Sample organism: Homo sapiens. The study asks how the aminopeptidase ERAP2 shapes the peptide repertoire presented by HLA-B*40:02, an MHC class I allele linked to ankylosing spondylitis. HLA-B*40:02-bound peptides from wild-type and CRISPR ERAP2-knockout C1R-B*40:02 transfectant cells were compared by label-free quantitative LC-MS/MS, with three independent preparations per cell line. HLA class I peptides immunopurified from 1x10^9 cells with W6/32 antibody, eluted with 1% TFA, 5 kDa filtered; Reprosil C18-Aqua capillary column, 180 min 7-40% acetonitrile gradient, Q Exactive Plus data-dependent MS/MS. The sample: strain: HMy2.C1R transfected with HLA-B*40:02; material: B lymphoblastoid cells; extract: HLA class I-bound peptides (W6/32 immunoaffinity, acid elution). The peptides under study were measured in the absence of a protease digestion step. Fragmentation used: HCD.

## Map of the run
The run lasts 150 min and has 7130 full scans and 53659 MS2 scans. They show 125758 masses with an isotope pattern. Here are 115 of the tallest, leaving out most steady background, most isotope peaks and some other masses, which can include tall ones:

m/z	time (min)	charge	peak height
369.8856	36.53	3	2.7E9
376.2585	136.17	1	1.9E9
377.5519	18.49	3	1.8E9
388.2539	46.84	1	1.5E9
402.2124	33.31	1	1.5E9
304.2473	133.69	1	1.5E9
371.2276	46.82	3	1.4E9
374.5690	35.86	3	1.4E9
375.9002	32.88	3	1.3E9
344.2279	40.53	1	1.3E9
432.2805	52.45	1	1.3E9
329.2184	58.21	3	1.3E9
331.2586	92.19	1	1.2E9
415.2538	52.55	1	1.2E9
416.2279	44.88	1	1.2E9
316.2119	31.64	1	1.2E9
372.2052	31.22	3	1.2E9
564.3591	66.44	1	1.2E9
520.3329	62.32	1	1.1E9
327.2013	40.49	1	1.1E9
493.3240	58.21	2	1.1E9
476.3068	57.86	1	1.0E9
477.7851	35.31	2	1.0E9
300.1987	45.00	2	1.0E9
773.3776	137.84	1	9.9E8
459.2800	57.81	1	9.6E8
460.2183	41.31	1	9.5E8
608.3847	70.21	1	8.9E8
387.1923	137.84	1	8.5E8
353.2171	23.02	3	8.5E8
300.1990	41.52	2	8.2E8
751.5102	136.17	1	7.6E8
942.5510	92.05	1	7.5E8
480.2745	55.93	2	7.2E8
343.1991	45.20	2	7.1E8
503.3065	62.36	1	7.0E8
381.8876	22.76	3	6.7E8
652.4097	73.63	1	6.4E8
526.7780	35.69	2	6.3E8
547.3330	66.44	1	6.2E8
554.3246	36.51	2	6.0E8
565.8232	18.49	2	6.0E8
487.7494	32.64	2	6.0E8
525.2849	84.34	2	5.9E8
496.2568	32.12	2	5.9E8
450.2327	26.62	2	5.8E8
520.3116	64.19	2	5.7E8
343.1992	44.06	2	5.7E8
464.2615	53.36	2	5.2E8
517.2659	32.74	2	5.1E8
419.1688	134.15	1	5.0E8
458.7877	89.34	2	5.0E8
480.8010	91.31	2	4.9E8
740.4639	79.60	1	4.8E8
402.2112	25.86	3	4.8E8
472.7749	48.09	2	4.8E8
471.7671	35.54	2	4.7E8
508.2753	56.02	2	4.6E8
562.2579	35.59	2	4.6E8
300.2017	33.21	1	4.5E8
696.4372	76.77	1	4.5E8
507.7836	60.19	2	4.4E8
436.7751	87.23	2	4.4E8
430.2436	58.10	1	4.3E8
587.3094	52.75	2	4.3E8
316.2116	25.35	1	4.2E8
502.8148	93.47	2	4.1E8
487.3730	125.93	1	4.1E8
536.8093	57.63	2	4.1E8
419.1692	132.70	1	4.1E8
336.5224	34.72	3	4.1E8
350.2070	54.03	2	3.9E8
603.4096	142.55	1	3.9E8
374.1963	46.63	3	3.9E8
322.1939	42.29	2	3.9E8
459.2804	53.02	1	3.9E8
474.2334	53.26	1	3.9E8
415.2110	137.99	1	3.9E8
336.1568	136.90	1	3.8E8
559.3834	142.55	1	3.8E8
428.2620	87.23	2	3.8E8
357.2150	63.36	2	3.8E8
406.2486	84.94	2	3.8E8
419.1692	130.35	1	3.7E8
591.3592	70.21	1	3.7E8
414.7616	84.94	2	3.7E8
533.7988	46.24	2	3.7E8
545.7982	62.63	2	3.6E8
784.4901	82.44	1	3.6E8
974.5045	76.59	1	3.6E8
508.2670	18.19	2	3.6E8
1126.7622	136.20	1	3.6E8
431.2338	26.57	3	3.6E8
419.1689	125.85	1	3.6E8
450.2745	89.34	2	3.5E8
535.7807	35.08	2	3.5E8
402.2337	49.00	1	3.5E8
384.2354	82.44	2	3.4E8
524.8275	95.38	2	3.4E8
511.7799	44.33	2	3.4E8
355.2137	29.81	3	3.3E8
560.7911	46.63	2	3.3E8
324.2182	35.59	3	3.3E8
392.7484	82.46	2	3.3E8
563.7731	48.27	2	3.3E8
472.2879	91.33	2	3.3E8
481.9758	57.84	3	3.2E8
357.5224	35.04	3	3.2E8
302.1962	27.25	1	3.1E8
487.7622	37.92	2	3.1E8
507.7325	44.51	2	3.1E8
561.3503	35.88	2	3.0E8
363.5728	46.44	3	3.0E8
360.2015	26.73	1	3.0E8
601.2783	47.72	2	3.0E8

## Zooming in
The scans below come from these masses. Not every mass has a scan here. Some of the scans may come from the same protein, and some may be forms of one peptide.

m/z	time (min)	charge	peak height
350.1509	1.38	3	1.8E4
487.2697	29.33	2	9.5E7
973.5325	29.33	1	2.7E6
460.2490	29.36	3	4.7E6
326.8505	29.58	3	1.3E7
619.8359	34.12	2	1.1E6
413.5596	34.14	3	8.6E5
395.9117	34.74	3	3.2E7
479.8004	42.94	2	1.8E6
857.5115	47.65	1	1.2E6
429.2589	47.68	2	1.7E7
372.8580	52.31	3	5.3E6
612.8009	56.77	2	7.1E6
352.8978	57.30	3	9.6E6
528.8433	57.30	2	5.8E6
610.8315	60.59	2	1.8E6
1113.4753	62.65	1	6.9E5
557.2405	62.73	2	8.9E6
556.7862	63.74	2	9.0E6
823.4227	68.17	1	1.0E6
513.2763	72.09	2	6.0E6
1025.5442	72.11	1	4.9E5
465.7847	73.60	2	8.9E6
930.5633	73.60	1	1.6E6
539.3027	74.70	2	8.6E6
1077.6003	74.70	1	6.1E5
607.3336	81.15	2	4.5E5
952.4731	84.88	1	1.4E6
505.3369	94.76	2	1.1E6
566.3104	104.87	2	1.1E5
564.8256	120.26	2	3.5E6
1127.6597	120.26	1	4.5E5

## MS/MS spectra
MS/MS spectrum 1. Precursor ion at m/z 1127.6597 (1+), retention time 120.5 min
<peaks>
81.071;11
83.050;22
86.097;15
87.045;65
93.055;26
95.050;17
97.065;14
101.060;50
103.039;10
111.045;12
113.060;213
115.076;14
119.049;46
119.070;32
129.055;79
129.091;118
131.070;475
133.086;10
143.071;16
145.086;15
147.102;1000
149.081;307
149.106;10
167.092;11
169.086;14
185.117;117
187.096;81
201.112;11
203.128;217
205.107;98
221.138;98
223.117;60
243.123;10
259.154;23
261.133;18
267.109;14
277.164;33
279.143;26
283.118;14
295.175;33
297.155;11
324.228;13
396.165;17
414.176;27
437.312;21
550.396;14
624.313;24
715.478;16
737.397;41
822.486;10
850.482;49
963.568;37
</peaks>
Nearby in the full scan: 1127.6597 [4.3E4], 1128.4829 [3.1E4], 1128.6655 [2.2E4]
Peak assignments:
m/z 267.109: b2 +HE
m/z 414.176: b3 +F
m/z 624.313: b5 +PL
m/z 737.397: b6 +I
m/z 850.482: b7 +L
m/z 963.568: b8 +I
m/z 822.486: a7
m/z 86.097: L/I immonium
Call: HEFPLILIF-(amid)
Est. probability: 90%

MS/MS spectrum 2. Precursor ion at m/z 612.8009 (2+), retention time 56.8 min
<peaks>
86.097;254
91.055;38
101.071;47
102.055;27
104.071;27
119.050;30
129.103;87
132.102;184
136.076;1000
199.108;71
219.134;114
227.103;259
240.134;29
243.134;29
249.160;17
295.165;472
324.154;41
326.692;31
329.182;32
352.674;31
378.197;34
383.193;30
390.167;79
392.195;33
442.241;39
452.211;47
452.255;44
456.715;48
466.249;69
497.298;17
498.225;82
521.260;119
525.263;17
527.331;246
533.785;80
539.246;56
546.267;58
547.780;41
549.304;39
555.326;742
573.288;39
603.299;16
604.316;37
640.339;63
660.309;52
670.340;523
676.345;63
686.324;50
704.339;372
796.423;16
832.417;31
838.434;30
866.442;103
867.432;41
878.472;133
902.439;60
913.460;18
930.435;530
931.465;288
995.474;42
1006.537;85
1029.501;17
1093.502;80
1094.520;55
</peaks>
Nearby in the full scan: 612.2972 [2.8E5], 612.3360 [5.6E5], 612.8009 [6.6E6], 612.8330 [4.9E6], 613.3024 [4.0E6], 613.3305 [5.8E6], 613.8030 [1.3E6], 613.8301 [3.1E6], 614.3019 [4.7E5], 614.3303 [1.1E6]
Peak assignments:
m/z 132.102: y1 +L
m/z 295.165: y2 +Y
m/z 521.260: y4 +PE
m/z 546.267: b4
m/z 603.299: b5 +G
m/z 704.339: b6 +T
m/z 352.674: b6++
m/z 930.435: b8 +PE
m/z 1093.502: b9 +Y
m/z 640.339: b6-CH4SO
m/z 686.324: b6-H2O
m/z 392.195: b7-H2O++
m/z 866.442: b8-CH4SO
m/z 456.715: b8-H2O++
m/z 1029.501: b9-CH4SO
m/z 676.345: a6
m/z 902.439: a8
m/z 199.108: TP internal
m/z 227.103: PE internal
m/z 243.134: EI internal
m/z 390.167: EIM(ox) internal
m/z 86.097: L/I immonium
m/z 102.055: E immonium
m/z 136.076: Y immonium
Call: REIM(ox)GTPEYL
Est. probability: 99%

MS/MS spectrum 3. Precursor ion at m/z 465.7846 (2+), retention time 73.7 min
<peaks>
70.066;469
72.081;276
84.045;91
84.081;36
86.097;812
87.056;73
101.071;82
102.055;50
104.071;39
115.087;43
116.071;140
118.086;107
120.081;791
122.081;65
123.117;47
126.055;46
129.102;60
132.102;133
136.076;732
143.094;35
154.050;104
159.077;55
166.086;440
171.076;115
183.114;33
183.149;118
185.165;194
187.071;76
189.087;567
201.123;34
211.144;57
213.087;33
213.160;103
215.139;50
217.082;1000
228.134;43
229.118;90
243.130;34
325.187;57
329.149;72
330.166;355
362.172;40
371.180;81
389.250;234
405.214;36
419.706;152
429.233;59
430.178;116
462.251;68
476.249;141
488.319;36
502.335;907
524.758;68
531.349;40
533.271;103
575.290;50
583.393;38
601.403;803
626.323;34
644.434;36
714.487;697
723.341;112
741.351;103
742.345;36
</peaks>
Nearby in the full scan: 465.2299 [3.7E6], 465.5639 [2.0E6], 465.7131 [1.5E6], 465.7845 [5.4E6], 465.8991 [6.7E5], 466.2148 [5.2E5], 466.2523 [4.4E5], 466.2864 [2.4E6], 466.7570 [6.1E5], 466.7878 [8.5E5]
Peak assignments:
m/z 132.102: y1 +L
m/z 389.250: y3 +TR
m/z 502.335: y4 +L
m/z 601.403: y5 +V
m/z 714.487: y6 +L
m/z 217.082: b2 +SE
m/z 330.166: b3 +L
m/z 429.233: b4 +V
m/z 583.393: y5-H2O
m/z 189.087: a2
m/z 185.165: LV-CO internal
m/z 213.160: LV internal
m/z 215.139: LT internal
m/z 72.081: V immonium
m/z 84.045: E-H2O immonium
m/z 86.097: L/I immonium
m/z 102.055: E immonium
Call: SELVLTRL
Est. probability: 99%

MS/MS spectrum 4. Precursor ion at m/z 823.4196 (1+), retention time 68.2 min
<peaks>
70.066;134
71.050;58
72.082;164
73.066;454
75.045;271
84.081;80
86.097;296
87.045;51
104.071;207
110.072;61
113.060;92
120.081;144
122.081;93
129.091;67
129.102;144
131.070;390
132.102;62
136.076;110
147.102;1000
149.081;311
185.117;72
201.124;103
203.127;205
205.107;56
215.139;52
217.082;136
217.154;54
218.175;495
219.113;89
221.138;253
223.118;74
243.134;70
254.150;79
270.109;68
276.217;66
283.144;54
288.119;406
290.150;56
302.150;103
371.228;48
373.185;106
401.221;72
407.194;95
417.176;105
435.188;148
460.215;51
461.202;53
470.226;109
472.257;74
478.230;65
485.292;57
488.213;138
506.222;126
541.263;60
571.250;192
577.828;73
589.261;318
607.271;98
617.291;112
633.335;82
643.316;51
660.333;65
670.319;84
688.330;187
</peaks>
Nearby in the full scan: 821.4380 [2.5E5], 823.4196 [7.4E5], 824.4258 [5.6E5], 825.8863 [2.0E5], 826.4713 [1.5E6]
Peak assignments:
m/z 217.154: y2 +VV
m/z 217.082: b2 +SE
m/z 288.119: b3 +A
m/z 435.188: b4 +F
m/z 506.222: b5 +A
m/z 607.271: b6 +T
m/z 371.228: y4-H2O
m/z 417.176: b4-H2O
m/z 488.213: b5-H2O
m/z 589.261: b6-H2O
m/z 688.330: b7-H2O
m/z 407.194: a4
m/z 478.230: a5
m/z 290.150: AFA internal
m/z 72.082: V immonium
m/z 120.081: F immonium
Call: SEAFATVV
Est. probability: 99%

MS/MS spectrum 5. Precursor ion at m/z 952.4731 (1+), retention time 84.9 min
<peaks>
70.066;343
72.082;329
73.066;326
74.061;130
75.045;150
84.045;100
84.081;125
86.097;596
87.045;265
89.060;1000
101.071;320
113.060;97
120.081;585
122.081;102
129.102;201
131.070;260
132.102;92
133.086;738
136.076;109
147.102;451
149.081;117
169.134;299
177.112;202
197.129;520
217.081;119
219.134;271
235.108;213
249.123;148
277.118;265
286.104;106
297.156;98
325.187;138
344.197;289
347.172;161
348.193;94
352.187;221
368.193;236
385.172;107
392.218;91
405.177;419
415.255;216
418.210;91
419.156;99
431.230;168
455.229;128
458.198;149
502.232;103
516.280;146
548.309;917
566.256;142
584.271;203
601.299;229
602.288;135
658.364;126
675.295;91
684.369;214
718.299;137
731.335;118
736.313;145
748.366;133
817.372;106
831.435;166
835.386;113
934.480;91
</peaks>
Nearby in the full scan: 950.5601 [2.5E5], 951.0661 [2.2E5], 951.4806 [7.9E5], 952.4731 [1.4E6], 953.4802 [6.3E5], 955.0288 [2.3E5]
Peak assignments:
m/z 352.187: y3 +FSV
m/z 548.309: y5 +PV
m/z 277.118: b2 +FE
m/z 405.177: b3 +Q
m/z 502.232: b4 +P
m/z 601.299: b5 +V
m/z 748.366: b6 +F
m/z 584.271: b5-NH3
m/z 731.335: b6-NH3
m/z 249.123: a2
m/z 325.187: QPV internal
m/z 344.197: PVF internal
m/z 431.230: PVFS internal
m/z 70.066: P immonium
m/z 72.082: V immonium
m/z 84.045: E-H2O immonium
m/z 101.071: Q immonium
m/z 120.081: F immonium
Call: FEQPVFSV
Est. probability: 90%

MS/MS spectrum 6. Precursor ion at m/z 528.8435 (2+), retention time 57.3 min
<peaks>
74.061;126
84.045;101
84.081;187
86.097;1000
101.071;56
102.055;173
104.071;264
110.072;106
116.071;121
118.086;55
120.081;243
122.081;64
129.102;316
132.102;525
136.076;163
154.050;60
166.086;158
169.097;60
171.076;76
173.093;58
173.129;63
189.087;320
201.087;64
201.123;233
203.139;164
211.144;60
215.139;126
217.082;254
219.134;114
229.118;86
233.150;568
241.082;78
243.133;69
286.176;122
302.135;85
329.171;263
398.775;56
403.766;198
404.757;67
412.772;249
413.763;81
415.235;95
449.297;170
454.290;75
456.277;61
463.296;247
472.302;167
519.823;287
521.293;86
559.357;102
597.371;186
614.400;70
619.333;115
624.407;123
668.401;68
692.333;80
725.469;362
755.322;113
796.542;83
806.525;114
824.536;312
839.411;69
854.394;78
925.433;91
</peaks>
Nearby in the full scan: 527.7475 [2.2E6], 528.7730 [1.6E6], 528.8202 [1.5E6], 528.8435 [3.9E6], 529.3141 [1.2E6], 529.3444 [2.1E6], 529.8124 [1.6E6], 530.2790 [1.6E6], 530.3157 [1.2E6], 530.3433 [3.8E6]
Peak assignments:
m/z 132.102: y1 +L
m/z 233.150: y2 +T
m/z 229.118: b2 +VE
m/z 597.371: b5 +RLV
m/z 725.469: b6 +K
m/z 824.536: b7 +V
m/z 412.772: b7++
m/z 463.296: b8++ +T
m/z 215.139: y2-H2O
m/z 806.525: b7-H2O
m/z 403.766: b7-H2O++
m/z 454.290: b8-H2O++
m/z 201.123: a2
m/z 796.542: a7
m/z 74.061: T immonium
m/z 84.045: E-H2O immonium
m/z 84.081: K-NH3 immonium
m/z 86.097: L/I immonium
m/z 102.055: E immonium
Call: VERLVKVTL
Est. probability: 99%

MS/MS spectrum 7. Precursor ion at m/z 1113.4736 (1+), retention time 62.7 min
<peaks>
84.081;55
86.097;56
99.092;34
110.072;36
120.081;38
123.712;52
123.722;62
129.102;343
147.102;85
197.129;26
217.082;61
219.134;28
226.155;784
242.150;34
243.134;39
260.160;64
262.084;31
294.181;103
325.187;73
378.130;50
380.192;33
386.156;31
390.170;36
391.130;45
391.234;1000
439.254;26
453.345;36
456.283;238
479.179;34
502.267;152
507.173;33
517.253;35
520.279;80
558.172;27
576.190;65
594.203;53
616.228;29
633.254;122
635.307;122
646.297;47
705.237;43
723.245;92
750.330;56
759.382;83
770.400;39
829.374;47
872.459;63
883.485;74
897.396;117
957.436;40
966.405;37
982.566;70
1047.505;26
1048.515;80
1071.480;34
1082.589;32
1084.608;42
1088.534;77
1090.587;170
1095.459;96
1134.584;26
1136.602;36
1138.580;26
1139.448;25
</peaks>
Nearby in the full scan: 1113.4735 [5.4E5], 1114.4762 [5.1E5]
Peak assignments:
m/z 294.181: y2 +KF
m/z 391.234: y3 +P
m/z 520.279: y4 +E
m/z 635.307: y5 +D
m/z 750.330: y6 +D
m/z 897.396: y7 +F
m/z 217.082: b2 +SE
m/z 479.179: b4 +FD
m/z 594.203: b5 +D
m/z 723.245: b6 +E
m/z 502.267: y4-H2O
m/z 576.190: b5-H2O
m/z 705.237: b6-H2O
m/z 1095.459: precursor-H2O
m/z 378.130: FDD internal
m/z 507.173: EFDD internal
m/z 84.081: K-NH3 immonium
m/z 120.081: F immonium
Call: SEFDDEPKF
Est. probability: 99%

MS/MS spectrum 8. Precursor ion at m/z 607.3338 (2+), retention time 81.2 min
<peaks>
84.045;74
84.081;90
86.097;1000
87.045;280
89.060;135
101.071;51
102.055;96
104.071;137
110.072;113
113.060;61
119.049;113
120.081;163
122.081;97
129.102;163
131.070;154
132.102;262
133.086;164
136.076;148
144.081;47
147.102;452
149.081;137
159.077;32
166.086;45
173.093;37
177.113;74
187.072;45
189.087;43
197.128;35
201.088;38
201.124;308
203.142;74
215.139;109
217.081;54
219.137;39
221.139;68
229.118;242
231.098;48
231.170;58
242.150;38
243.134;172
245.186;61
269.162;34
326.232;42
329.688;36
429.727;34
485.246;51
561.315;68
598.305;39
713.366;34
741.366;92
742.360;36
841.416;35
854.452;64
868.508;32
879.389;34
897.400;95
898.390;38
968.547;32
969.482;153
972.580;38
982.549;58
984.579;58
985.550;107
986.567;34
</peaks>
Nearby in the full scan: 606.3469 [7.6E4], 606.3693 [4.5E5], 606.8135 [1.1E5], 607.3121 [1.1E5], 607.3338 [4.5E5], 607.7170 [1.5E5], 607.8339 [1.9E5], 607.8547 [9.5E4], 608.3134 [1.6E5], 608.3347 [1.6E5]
Peak assignments:
m/z 132.102: y1 +L
m/z 245.186: y2 +I
m/z 985.550: y8
m/z 229.118: b2 +VE
m/z 713.366: b6
m/z 841.416: b7 +Q
m/z 969.482: b8 +Q
m/z 485.246: b8++
m/z 201.124: a2
m/z 84.045: E-H2O immonium
m/z 86.097: L/I immonium
m/z 101.071: Q immonium
m/z 102.055: E immonium
m/z 110.072: H immonium
m/z 120.081: F immonium
Call: VESLFHQQIL
Est. probability: 98%

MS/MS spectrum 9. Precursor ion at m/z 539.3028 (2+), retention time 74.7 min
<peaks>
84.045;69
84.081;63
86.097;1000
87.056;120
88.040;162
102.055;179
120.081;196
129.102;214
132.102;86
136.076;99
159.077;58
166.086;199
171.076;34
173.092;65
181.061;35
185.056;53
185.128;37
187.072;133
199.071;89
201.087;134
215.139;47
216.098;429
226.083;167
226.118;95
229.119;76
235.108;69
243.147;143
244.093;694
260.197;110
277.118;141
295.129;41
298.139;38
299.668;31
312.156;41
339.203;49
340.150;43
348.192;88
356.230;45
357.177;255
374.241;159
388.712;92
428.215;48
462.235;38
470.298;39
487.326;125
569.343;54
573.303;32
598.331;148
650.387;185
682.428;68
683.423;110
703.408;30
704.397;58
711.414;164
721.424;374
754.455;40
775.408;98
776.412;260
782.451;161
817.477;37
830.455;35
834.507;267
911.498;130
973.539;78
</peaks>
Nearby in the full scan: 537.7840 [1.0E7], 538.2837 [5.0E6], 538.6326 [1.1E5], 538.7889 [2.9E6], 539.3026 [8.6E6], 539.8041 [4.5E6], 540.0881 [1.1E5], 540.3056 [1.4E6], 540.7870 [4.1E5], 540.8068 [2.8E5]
Peak assignments:
m/z 132.102: y1 +L
m/z 260.197: y2 +K
m/z 374.241: y3 +N
m/z 487.326: y4 +L
m/z 650.387: y5 +Y
m/z 721.424: y6 +A
m/z 834.507: y7 +I
m/z 244.093: b2 +NE
m/z 357.177: b3 +I
m/z 428.215: b4 +A
m/z 356.230: y3-H2O
m/z 470.298: y4-NH3
m/z 704.397: y6-NH3
m/z 817.477: y7-NH3
m/z 226.083: b2-H2O
m/z 340.150: b3-NH3
m/z 87.056: a1
m/z 216.098: a2
m/z 185.128: IA internal
m/z 235.108: AY internal
m/z 243.147: NK internal
m/z 348.192: IAY internal
m/z 462.235: AYLN internal
m/z 84.045: E-H2O immonium
m/z 84.081: K-NH3 immonium
m/z 86.097: L/I immonium
m/z 102.055: E immonium
m/z 136.076: Y immonium
Call: NEIAYLNKL
Est. probability: 99%

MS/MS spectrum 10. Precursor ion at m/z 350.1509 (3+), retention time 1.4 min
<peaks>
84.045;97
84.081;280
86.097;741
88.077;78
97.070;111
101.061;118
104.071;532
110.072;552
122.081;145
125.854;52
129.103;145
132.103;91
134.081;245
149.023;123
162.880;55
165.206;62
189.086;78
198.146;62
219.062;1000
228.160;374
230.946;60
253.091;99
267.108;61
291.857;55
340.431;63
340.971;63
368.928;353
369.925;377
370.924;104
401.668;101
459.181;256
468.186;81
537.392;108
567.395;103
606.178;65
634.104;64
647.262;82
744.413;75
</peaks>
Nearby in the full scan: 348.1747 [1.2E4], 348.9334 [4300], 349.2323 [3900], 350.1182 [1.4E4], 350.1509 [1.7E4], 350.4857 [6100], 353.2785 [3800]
Peak assignments: no assignments
Call: no reliable match

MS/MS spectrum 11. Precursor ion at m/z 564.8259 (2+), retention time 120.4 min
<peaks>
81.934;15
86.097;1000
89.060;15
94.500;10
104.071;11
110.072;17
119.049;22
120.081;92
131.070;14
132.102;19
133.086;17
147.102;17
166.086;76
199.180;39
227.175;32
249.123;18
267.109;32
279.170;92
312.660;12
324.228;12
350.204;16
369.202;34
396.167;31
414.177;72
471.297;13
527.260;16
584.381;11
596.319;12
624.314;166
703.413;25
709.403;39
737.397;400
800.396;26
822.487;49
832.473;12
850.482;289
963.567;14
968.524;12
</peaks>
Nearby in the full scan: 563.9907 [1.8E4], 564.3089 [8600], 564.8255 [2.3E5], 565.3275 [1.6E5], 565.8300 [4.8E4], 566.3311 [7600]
Against scan 1, the neutral mass is about 0.98 Da heavier. The peaks in common include that scan's b2, b3, b5, b6, b7 and b8.
Peak assignments:
m/z 166.086: y1 +F
m/z 279.170: y2 +I
m/z 267.109: b2 +HE
m/z 414.177: b3 +F
m/z 624.314: b5 +PL
m/z 312.660: b5++
m/z 737.397: b6 +I
m/z 369.202: b6++
m/z 850.482: b7 +L
m/z 963.567: b8 +I
m/z 396.167: b3-H2O
m/z 832.473: b7-H2O
m/z 596.319: a5
m/z 709.403: a6
m/z 822.487: a7
m/z 199.180: LI-CO internal
m/z 227.175: LI internal
m/z 324.228: PLI internal
m/z 471.297: FPLI internal
m/z 86.097: L/I immonium
m/z 110.072: H immonium
m/z 120.081: F immonium
Call: HEFPLILIF
Est. probability: 99%

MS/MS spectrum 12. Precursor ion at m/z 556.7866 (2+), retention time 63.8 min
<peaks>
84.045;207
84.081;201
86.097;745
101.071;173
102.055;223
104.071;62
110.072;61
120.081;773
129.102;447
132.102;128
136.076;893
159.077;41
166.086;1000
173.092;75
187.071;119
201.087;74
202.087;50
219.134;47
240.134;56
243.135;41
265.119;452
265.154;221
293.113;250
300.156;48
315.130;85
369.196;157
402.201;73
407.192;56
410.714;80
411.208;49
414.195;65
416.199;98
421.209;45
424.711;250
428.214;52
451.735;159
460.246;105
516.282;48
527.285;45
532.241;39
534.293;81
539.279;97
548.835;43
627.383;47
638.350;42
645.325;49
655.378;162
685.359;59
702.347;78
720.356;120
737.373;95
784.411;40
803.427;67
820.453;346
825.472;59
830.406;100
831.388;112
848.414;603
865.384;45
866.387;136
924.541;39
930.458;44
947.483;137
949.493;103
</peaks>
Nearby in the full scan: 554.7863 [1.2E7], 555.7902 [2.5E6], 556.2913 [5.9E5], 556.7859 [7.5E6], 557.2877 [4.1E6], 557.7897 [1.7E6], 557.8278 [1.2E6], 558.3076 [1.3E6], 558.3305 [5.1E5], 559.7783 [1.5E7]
Peak assignments:
m/z 166.086: y1 +F
m/z 265.154: y2 +V
m/z 820.453: y7
m/z 949.493: y8 +E
m/z 293.113: b2 +YE
m/z 421.209: b3 +K
m/z 534.293: b4 +L
m/z 720.356: b6 +GE
m/z 848.414: b7 +Q
m/z 424.711: b7++
m/z 947.483: b8 +V
m/z 803.427: y7-NH3
m/z 516.282: b4-H2O
m/z 702.347: b6-H2O
m/z 830.406: b7-H2O
m/z 831.388: b7-NH3
m/z 416.199: b7-NH3++
m/z 930.458: b8-NH3
m/z 265.119: a2
m/z 159.077: GE-CO internal
m/z 187.071: GE internal
m/z 300.156: LGE internal
m/z 315.130: GEQ internal
m/z 414.195: GEQV internal
m/z 428.214: LGEQ internal
m/z 84.045: E-H2O immonium
m/z 84.081: K-NH3 immonium
m/z 86.097: L/I immonium
m/z 101.071: Q immonium
m/z 102.055: E immonium
m/z 120.081: F immonium
m/z 136.076: Y immonium
Call: YEKLGEQVF
Est. probability: 98%

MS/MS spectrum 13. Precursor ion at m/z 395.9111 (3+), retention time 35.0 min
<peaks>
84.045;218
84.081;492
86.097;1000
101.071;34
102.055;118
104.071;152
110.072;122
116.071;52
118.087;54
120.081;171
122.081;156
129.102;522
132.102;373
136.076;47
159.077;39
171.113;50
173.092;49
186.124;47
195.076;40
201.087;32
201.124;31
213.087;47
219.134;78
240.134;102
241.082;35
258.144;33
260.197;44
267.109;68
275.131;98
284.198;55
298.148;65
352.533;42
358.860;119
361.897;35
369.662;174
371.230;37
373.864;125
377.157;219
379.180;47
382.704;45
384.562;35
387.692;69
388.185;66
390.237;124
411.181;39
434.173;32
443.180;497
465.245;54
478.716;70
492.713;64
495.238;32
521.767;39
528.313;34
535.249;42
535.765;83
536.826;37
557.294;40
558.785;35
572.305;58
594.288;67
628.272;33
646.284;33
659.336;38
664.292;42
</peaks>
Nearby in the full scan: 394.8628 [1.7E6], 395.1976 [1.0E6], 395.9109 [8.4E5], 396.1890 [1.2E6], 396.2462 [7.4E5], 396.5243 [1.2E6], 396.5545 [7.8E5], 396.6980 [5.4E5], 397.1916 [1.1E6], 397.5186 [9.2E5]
Peak assignments: no assignments
Call: no confident match

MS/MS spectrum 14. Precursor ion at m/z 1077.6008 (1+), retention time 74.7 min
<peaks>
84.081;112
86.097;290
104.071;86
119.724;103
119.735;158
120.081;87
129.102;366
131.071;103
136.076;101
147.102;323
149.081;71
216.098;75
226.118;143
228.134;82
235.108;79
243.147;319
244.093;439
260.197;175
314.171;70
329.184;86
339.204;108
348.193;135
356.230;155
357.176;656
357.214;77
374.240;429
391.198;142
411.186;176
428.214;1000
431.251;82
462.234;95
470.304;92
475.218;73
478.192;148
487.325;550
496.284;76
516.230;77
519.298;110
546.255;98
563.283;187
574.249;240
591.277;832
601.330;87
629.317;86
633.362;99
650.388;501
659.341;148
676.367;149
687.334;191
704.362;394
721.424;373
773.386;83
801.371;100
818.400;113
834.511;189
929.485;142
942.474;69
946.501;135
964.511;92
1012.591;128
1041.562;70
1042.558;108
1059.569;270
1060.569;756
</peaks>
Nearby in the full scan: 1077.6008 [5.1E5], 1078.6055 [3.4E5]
Same neutral mass as scan 9, at another charge and at about the same time. Recurring here: that scan's b3, b4, y2, y3, y4, y5, y6 and y7.
Peak assignments:
m/z 260.197: y2 +KL
m/z 374.240: y3 +N
m/z 487.325: y4 +L
m/z 650.388: y5 +Y
m/z 721.424: y6 +A
m/z 834.511: y7 +I
m/z 244.093: b2 +NE
m/z 357.176: b3 +I
m/z 428.214: b4 +A
m/z 591.277: b5 +Y
m/z 704.362: b6 +L
m/z 818.400: b7 +N
m/z 946.501: b8 +K
m/z 356.230: y3-H2O
m/z 633.362: y5-NH3
m/z 411.186: b4-NH3
m/z 574.249: b5-NH3
m/z 687.334: b6-NH3
m/z 801.371: b7-NH3
m/z 216.098: a2
m/z 329.184: a3
m/z 563.283: a5
m/z 676.367: a6
m/z 1060.569: precursor-NH3
m/z 228.134: LN internal
m/z 235.108: AY internal
m/z 243.147: NK internal
m/z 314.171: EIA internal
m/z 348.193: IAY internal
m/z 391.198: YLN internal
m/z 462.234: AYLN internal
m/z 84.081: K-NH3 immonium
m/z 86.097: L/I immonium
m/z 136.076: Y immonium
Call: NEIAYLNKL
Est. probability: 90%

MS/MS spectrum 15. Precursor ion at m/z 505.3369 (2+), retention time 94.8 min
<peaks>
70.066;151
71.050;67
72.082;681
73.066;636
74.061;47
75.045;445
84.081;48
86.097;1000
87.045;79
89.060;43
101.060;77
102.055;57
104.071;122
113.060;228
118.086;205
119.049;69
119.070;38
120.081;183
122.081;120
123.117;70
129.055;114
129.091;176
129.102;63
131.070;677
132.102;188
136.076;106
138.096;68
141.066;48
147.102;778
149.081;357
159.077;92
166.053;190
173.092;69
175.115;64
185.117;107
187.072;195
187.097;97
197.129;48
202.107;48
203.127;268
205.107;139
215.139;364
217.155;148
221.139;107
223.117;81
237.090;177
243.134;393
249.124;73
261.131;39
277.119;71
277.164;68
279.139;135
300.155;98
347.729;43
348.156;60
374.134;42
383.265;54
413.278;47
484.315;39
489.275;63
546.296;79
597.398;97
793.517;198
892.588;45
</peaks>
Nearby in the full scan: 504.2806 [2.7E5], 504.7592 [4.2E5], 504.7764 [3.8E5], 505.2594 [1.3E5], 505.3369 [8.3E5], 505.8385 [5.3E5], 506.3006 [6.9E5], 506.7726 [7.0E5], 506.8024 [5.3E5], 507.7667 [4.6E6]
Peak assignments:
m/z 118.086: y1 +V
m/z 217.155: y2 +V
m/z 413.278: y4 +PV
m/z 243.134: b2 +LE
m/z 484.315: b4 +IK
m/z 597.398: b5 +I
m/z 347.729: b6++ +P
m/z 793.517: b7 +V
m/z 892.588: b8 +V
m/z 215.139: a2
m/z 70.066: P immonium
m/z 72.082: V immonium
m/z 84.081: K-NH3 immonium
m/z 86.097: L/I immonium
m/z 102.055: E immonium
Call: LEIKIPVVV
Est. probability: 99%

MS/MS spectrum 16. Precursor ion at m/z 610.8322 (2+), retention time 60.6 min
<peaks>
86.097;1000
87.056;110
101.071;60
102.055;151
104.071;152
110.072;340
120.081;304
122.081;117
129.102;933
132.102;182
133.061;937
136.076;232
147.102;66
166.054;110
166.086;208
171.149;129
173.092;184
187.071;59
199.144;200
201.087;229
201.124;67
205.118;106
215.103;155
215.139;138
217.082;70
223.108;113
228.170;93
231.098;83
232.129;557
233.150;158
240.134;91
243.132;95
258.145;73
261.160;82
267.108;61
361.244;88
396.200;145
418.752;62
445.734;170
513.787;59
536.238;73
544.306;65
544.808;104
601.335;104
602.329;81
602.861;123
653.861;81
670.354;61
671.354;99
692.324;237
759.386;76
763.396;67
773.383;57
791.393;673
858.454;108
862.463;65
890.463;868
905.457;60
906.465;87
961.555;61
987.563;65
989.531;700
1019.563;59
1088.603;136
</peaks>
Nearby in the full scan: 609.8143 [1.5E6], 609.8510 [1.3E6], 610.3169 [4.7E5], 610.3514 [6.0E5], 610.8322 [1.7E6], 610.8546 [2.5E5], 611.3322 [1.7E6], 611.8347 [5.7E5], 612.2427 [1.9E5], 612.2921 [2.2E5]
Peak assignments:
m/z 133.061: y1 +N
m/z 232.129: y2 +V
m/z 258.145: b2 +KE
m/z 536.238: b4 +YD
m/z 692.324: b6 +GV
m/z 791.393: b7 +V
m/z 396.200: b7++
m/z 890.463: b8 +V
m/z 445.734: b8++
m/z 989.531: b9 +V
m/z 1088.603: b10 +V
m/z 544.808: b10++
m/z 215.103: y2-NH3
m/z 240.134: b2-H2O
m/z 773.383: b7-H2O
m/z 763.396: a7
m/z 862.463: a8
m/z 171.149: VV-CO internal
m/z 199.144: VV internal
m/z 87.056: N immonium
m/z 102.055: E immonium
m/z 136.076: Y immonium
Call: KEYDGVVVVVN
Est. probability: 99%

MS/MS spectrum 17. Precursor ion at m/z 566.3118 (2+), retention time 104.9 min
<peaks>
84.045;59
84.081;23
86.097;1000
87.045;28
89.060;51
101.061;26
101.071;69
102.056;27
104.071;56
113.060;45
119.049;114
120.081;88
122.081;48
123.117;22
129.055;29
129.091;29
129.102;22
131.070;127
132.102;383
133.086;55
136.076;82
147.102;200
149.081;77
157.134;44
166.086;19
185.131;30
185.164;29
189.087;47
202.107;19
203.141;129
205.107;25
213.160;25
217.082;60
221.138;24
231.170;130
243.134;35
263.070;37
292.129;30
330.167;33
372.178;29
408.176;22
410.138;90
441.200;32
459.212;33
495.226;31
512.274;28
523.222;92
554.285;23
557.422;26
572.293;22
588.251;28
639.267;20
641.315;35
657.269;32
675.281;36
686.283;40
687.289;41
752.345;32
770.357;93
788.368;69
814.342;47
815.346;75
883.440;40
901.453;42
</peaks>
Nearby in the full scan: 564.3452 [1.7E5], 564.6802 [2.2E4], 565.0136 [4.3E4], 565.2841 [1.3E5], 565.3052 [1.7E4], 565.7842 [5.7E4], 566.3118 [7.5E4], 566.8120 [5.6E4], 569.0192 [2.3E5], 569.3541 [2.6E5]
Peak assignments:
m/z 132.102: y1 +L
m/z 231.170: y2 +V
m/z 217.082: b2 +SE
m/z 330.167: b3 +L
m/z 459.212: b4 +E
m/z 588.251: b5 +E
m/z 675.281: b6 +S
m/z 788.368: b7 +L
m/z 901.453: b8 +L
m/z 213.160: y2-H2O
m/z 441.200: b4-H2O
m/z 657.269: b6-H2O
m/z 770.357: b7-H2O
m/z 883.440: b8-H2O
m/z 189.087: a2
m/z 243.134: EL internal
m/z 372.178: ELE internal
m/z 84.045: E-H2O immonium
m/z 86.097: L/I immonium
m/z 102.056: E immonium
Call: SELEESLLVL
Est. probability: 99%

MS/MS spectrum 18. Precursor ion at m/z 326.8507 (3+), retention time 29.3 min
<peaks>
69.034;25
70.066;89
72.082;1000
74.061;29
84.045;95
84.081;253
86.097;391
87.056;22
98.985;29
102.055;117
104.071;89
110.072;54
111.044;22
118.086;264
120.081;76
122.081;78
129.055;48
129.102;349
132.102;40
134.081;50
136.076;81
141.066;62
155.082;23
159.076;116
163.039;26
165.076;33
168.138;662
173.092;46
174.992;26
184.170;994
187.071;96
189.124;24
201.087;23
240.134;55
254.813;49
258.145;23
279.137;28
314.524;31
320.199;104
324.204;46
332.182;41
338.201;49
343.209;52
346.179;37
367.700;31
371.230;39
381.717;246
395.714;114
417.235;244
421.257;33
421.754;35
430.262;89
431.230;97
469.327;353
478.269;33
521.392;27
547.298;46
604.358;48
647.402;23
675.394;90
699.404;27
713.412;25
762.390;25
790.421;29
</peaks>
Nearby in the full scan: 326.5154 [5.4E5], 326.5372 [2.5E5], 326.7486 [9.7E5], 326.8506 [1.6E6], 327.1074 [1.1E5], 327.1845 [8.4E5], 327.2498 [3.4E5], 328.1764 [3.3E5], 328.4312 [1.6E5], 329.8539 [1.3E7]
Peak assignments:
m/z 118.086: y1 +V
m/z 189.124: y2 +A
m/z 187.071: b2 +GE
m/z 346.179: b6++
m/z 790.421: b7 +V
m/z 395.714: b7++
m/z 431.230: b8++ +A
m/z 159.076: a2
m/z 72.082: V immonium
m/z 84.045: E-H2O immonium
m/z 84.081: K-NH3 immonium
m/z 102.055: E immonium
m/z 136.076: Y immonium
Call: GEKGRYVAV
Est. probability: 65%
Runners-up: RLYNKDAV, probability 10%; anything else, probability 25%
The evidence is split between these peptides.

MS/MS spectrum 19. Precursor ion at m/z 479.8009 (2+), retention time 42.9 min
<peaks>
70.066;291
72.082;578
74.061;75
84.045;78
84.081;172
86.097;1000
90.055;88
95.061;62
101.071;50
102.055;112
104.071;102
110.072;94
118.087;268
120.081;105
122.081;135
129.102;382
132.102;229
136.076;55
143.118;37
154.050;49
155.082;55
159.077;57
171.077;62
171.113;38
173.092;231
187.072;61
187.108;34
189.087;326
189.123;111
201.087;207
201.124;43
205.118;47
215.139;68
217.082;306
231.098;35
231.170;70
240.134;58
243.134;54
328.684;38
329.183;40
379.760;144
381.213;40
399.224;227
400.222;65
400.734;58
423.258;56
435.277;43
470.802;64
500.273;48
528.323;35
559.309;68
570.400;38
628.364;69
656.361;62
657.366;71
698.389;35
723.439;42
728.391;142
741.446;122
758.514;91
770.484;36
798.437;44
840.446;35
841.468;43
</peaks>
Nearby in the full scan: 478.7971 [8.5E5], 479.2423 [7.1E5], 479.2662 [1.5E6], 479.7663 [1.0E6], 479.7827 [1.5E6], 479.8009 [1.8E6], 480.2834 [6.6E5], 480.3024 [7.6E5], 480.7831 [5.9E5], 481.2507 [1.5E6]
Peak assignments: no assignments
Call: unassigned
A peptide near this m/z would explain some peaks: SELKTPPSV, 2+, precursor 479.27. Ions: y1 118.087, y2 205.118, b2 217.082, y4 399.224, y5 500.273, b5 559.309, y6 628.364, b6 656.361, y7 741.446, b8 840.446

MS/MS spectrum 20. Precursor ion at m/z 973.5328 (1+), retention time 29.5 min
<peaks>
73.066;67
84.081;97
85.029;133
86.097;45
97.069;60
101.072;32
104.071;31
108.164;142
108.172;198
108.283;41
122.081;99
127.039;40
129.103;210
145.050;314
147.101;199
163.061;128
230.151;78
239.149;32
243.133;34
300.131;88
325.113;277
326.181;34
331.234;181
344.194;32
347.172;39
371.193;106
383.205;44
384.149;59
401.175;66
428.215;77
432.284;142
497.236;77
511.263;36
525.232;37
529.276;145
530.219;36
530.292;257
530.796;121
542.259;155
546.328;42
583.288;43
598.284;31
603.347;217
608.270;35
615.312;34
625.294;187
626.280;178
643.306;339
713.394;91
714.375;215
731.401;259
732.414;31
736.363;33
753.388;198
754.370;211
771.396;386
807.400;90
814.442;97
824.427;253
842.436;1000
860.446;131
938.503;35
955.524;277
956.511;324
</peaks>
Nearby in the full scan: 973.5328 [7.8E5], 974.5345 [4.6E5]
Peak assignments:
m/z 331.234: y3 +KAL
m/z 432.284: y4 +T
m/z 546.328: y5 +N
m/z 603.347: y6 +G
m/z 731.401: y7 +Q
m/z 860.446: y8 +E
m/z 243.133: b2 +IE
m/z 371.193: b3 +Q
m/z 428.215: b4 +G
m/z 542.259: b5 +N
m/z 643.306: b6 +T
m/z 771.396: b7 +K
m/z 842.436: b8 +A
m/z 713.394: y7-H2O
m/z 714.375: y7-NH3
m/z 525.232: b5-NH3
m/z 625.294: b6-H2O
m/z 626.280: b6-NH3
m/z 753.388: b7-H2O
m/z 754.370: b7-NH3
m/z 824.427: b8-H2O
m/z 615.312: a6
m/z 814.442: a8
m/z 955.524: precursor-H2O
m/z 956.511: precursor-NH3
m/z 230.151: TK internal
m/z 300.131: QGN internal
m/z 326.181: NTK-H2O internal
m/z 344.194: NTK internal
m/z 84.081: K-NH3 immonium
m/z 86.097: L/I immonium
m/z 101.072: Q immonium
Call: IEQGNTKAL
Est. probability: 99%

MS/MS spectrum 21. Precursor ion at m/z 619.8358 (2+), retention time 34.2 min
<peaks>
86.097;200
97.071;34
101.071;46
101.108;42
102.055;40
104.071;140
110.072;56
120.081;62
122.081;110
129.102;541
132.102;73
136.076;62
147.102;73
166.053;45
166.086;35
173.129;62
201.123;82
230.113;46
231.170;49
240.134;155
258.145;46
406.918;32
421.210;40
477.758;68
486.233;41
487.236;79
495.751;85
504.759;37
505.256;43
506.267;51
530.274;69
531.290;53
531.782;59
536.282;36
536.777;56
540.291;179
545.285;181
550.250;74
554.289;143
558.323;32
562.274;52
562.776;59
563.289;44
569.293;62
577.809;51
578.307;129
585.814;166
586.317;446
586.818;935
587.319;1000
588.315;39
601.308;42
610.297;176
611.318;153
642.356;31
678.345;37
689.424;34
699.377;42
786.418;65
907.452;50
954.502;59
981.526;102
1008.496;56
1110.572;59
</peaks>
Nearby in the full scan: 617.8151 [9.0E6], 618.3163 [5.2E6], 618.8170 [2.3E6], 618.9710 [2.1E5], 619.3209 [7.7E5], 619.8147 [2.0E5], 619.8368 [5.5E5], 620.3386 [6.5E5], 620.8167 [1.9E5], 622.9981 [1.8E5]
Peak assignments:
m/z 132.102: y1 +L
m/z 231.170: y2 +V
m/z 689.424: y6
m/z 981.526: y8 +YE
m/z 1110.572: y9 +E
m/z 258.145: b2 +KE
m/z 421.210: b3 +Y
m/z 550.250: b4 +E
m/z 678.345: b5 +K
m/z 907.452: b7 +TQ
m/z 1008.496: b8 +T
m/z 504.759: b8++
m/z 554.289: b9++ +V
m/z 240.134: b2-H2O
m/z 495.751: b8-H2O++
m/z 545.285: b9-H2O++
m/z 101.108: a1
m/z 611.318: precursor-NH3++
m/z 86.097: L/I immonium
m/z 101.071: Q immonium
m/z 102.055: E immonium
m/z 136.076: Y immonium
Call: KEYEKTQTVL
Est. probability: 99%

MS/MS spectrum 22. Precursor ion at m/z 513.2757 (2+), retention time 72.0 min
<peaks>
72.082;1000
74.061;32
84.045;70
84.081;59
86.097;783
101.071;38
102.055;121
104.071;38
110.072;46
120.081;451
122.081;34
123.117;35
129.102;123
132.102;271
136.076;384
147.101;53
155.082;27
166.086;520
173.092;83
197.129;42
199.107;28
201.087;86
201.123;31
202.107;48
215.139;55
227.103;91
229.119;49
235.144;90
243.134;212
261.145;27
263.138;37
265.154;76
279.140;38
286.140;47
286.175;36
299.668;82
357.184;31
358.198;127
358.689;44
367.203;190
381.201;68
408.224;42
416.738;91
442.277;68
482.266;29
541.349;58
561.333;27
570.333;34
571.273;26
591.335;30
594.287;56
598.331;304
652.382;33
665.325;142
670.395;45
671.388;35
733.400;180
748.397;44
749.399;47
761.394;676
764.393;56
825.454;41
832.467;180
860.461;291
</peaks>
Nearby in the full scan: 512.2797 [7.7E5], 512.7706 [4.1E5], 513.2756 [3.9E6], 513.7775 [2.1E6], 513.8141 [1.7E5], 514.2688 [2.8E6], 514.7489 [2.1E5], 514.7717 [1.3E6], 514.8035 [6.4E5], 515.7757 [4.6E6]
Peak assignments:
m/z 166.086: y1 +F
m/z 265.154: y2 +V
m/z 825.454: y6
m/z 201.087: b2 +AE
m/z 357.184: b3 +R
m/z 598.331: b5 +LQ
m/z 299.668: b5++
m/z 761.394: b6 +Y
m/z 381.201: b6++
m/z 860.461: b7 +V
m/z 173.092: a2
m/z 570.333: a5
m/z 733.400: a6
m/z 832.467: a7
m/z 235.144: YV-CO internal
m/z 263.138: YV internal
m/z 72.082: V immonium
m/z 84.045: E-H2O immonium
m/z 86.097: L/I immonium
m/z 101.071: Q immonium
m/z 102.055: E immonium
m/z 120.081: F immonium
m/z 136.076: Y immonium
Call: AERLQYVF
Est. probability: 98%

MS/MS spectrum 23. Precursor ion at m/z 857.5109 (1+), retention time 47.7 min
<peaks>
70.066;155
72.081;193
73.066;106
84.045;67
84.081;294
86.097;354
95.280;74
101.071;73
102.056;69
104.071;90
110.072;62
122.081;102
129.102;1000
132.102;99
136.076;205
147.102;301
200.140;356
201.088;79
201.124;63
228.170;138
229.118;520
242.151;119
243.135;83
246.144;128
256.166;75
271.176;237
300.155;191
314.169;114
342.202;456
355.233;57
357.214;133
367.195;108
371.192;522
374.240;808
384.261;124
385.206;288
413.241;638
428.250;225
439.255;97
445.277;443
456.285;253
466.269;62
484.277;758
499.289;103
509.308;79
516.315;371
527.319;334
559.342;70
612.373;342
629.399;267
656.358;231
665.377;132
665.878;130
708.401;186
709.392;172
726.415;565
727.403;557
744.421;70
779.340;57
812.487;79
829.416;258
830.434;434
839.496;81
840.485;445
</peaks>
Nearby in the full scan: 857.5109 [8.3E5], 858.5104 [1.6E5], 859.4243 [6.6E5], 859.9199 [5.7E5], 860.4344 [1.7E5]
Peak assignments:
m/z 132.102: y1 +L
m/z 246.144: y2 +N
m/z 374.240: y3 +K
m/z 445.277: y4 +A
m/z 516.315: y5 +A
m/z 629.399: y6 +I
m/z 229.118: b2 +VE
m/z 342.202: b3 +I
m/z 413.241: b4 +A
m/z 484.277: b5 +A
m/z 612.373: b6 +K
m/z 726.415: b7 +N
m/z 428.250: y4-NH3
m/z 499.289: y5-NH3
m/z 466.269: b5-H2O
m/z 708.401: b7-H2O
m/z 709.392: b7-NH3
m/z 201.124: a2
m/z 456.285: a5
m/z 839.496: precursor-H2O
m/z 840.485: precursor-NH3
m/z 200.140: AK internal
m/z 243.135: EI internal
m/z 256.166: IAA internal
m/z 271.176: AAK internal
m/z 314.169: EIA internal
m/z 384.261: IAAK internal
m/z 385.206: EIAA internal
m/z 72.081: V immonium
m/z 84.045: E-H2O immonium
m/z 84.081: K-NH3 immonium
m/z 86.097: L/I immonium
m/z 102.056: E immonium
Call: VEIAAKNL
Est. probability: 99%

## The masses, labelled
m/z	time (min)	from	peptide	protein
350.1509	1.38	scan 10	not assigned	-
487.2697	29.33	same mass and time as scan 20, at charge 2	IEQGNTKAL	EXOSC4
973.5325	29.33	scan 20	IEQGNTKAL	EXOSC4
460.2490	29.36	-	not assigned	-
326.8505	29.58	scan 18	GEKGRYVAV (uncertain)	WDR3, if the peptide is right
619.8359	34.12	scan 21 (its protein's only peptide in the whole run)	KEYEKTQTVL	SLMAP (rests on one peptide)
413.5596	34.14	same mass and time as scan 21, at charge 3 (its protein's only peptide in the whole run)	KEYEKTQTVL	SLMAP (rests on one peptide)
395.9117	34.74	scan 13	not assigned	-
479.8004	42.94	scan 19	not assigned	-
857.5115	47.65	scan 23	VEIAAKNL	ACOX1
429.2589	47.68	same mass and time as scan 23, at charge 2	VEIAAKNL	ACOX1
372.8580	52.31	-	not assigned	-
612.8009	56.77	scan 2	REIM(ox)GTPEYL	STK17B
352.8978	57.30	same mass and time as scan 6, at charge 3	VERLVKVTL	XPO6
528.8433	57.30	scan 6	VERLVKVTL	XPO6
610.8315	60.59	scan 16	KEYDGVVVVVN	MT-ND6
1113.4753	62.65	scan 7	SEFDDEPKF	THRAP3
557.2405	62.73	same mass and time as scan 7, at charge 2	SEFDDEPKF	THRAP3
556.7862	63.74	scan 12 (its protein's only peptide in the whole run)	YEKLGEQVF	SLC38A1 (rests on one peptide)
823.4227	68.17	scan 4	SEAFATVV	ORC3
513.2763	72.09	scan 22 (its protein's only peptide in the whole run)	AERLQYVF	NSMCE3 (rests on one peptide)
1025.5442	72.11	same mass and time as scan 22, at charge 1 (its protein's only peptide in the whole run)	AERLQYVF	NSMCE3 (rests on one peptide)
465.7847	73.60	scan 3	SELVLTRL	KPTN
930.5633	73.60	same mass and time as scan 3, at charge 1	SELVLTRL	KPTN
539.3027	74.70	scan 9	NEIAYLNKL	TTK
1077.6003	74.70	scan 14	NEIAYLNKL	TTK
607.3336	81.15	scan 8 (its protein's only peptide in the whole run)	VESLFHQQIL	ZNF267 (rests on one peptide)
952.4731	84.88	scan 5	FEQPVFSV	TTK
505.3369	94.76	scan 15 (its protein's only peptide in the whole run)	LEIKIPVVV	SUCLA2 (rests on one peptide)
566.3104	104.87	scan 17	SELEESLLVL	WDR3
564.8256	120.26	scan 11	HEFPLILIF	ORC3
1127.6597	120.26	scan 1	HEFPLILIF-(amid)	ORC3

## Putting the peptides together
- Scans 1, 4 and 11: 2 peptides of Origin recognition complex subunit 3 (ORC3, Q9UBD5). These scans cover residues 242-250 and 649-656 of its 711 residues.
- Scans 5, 9 and 14: 2 peptides of Dual specificity protein kinase TTK (TTK, P33981). These scans cover residues 425-432 and 570-578 of its 857 residues.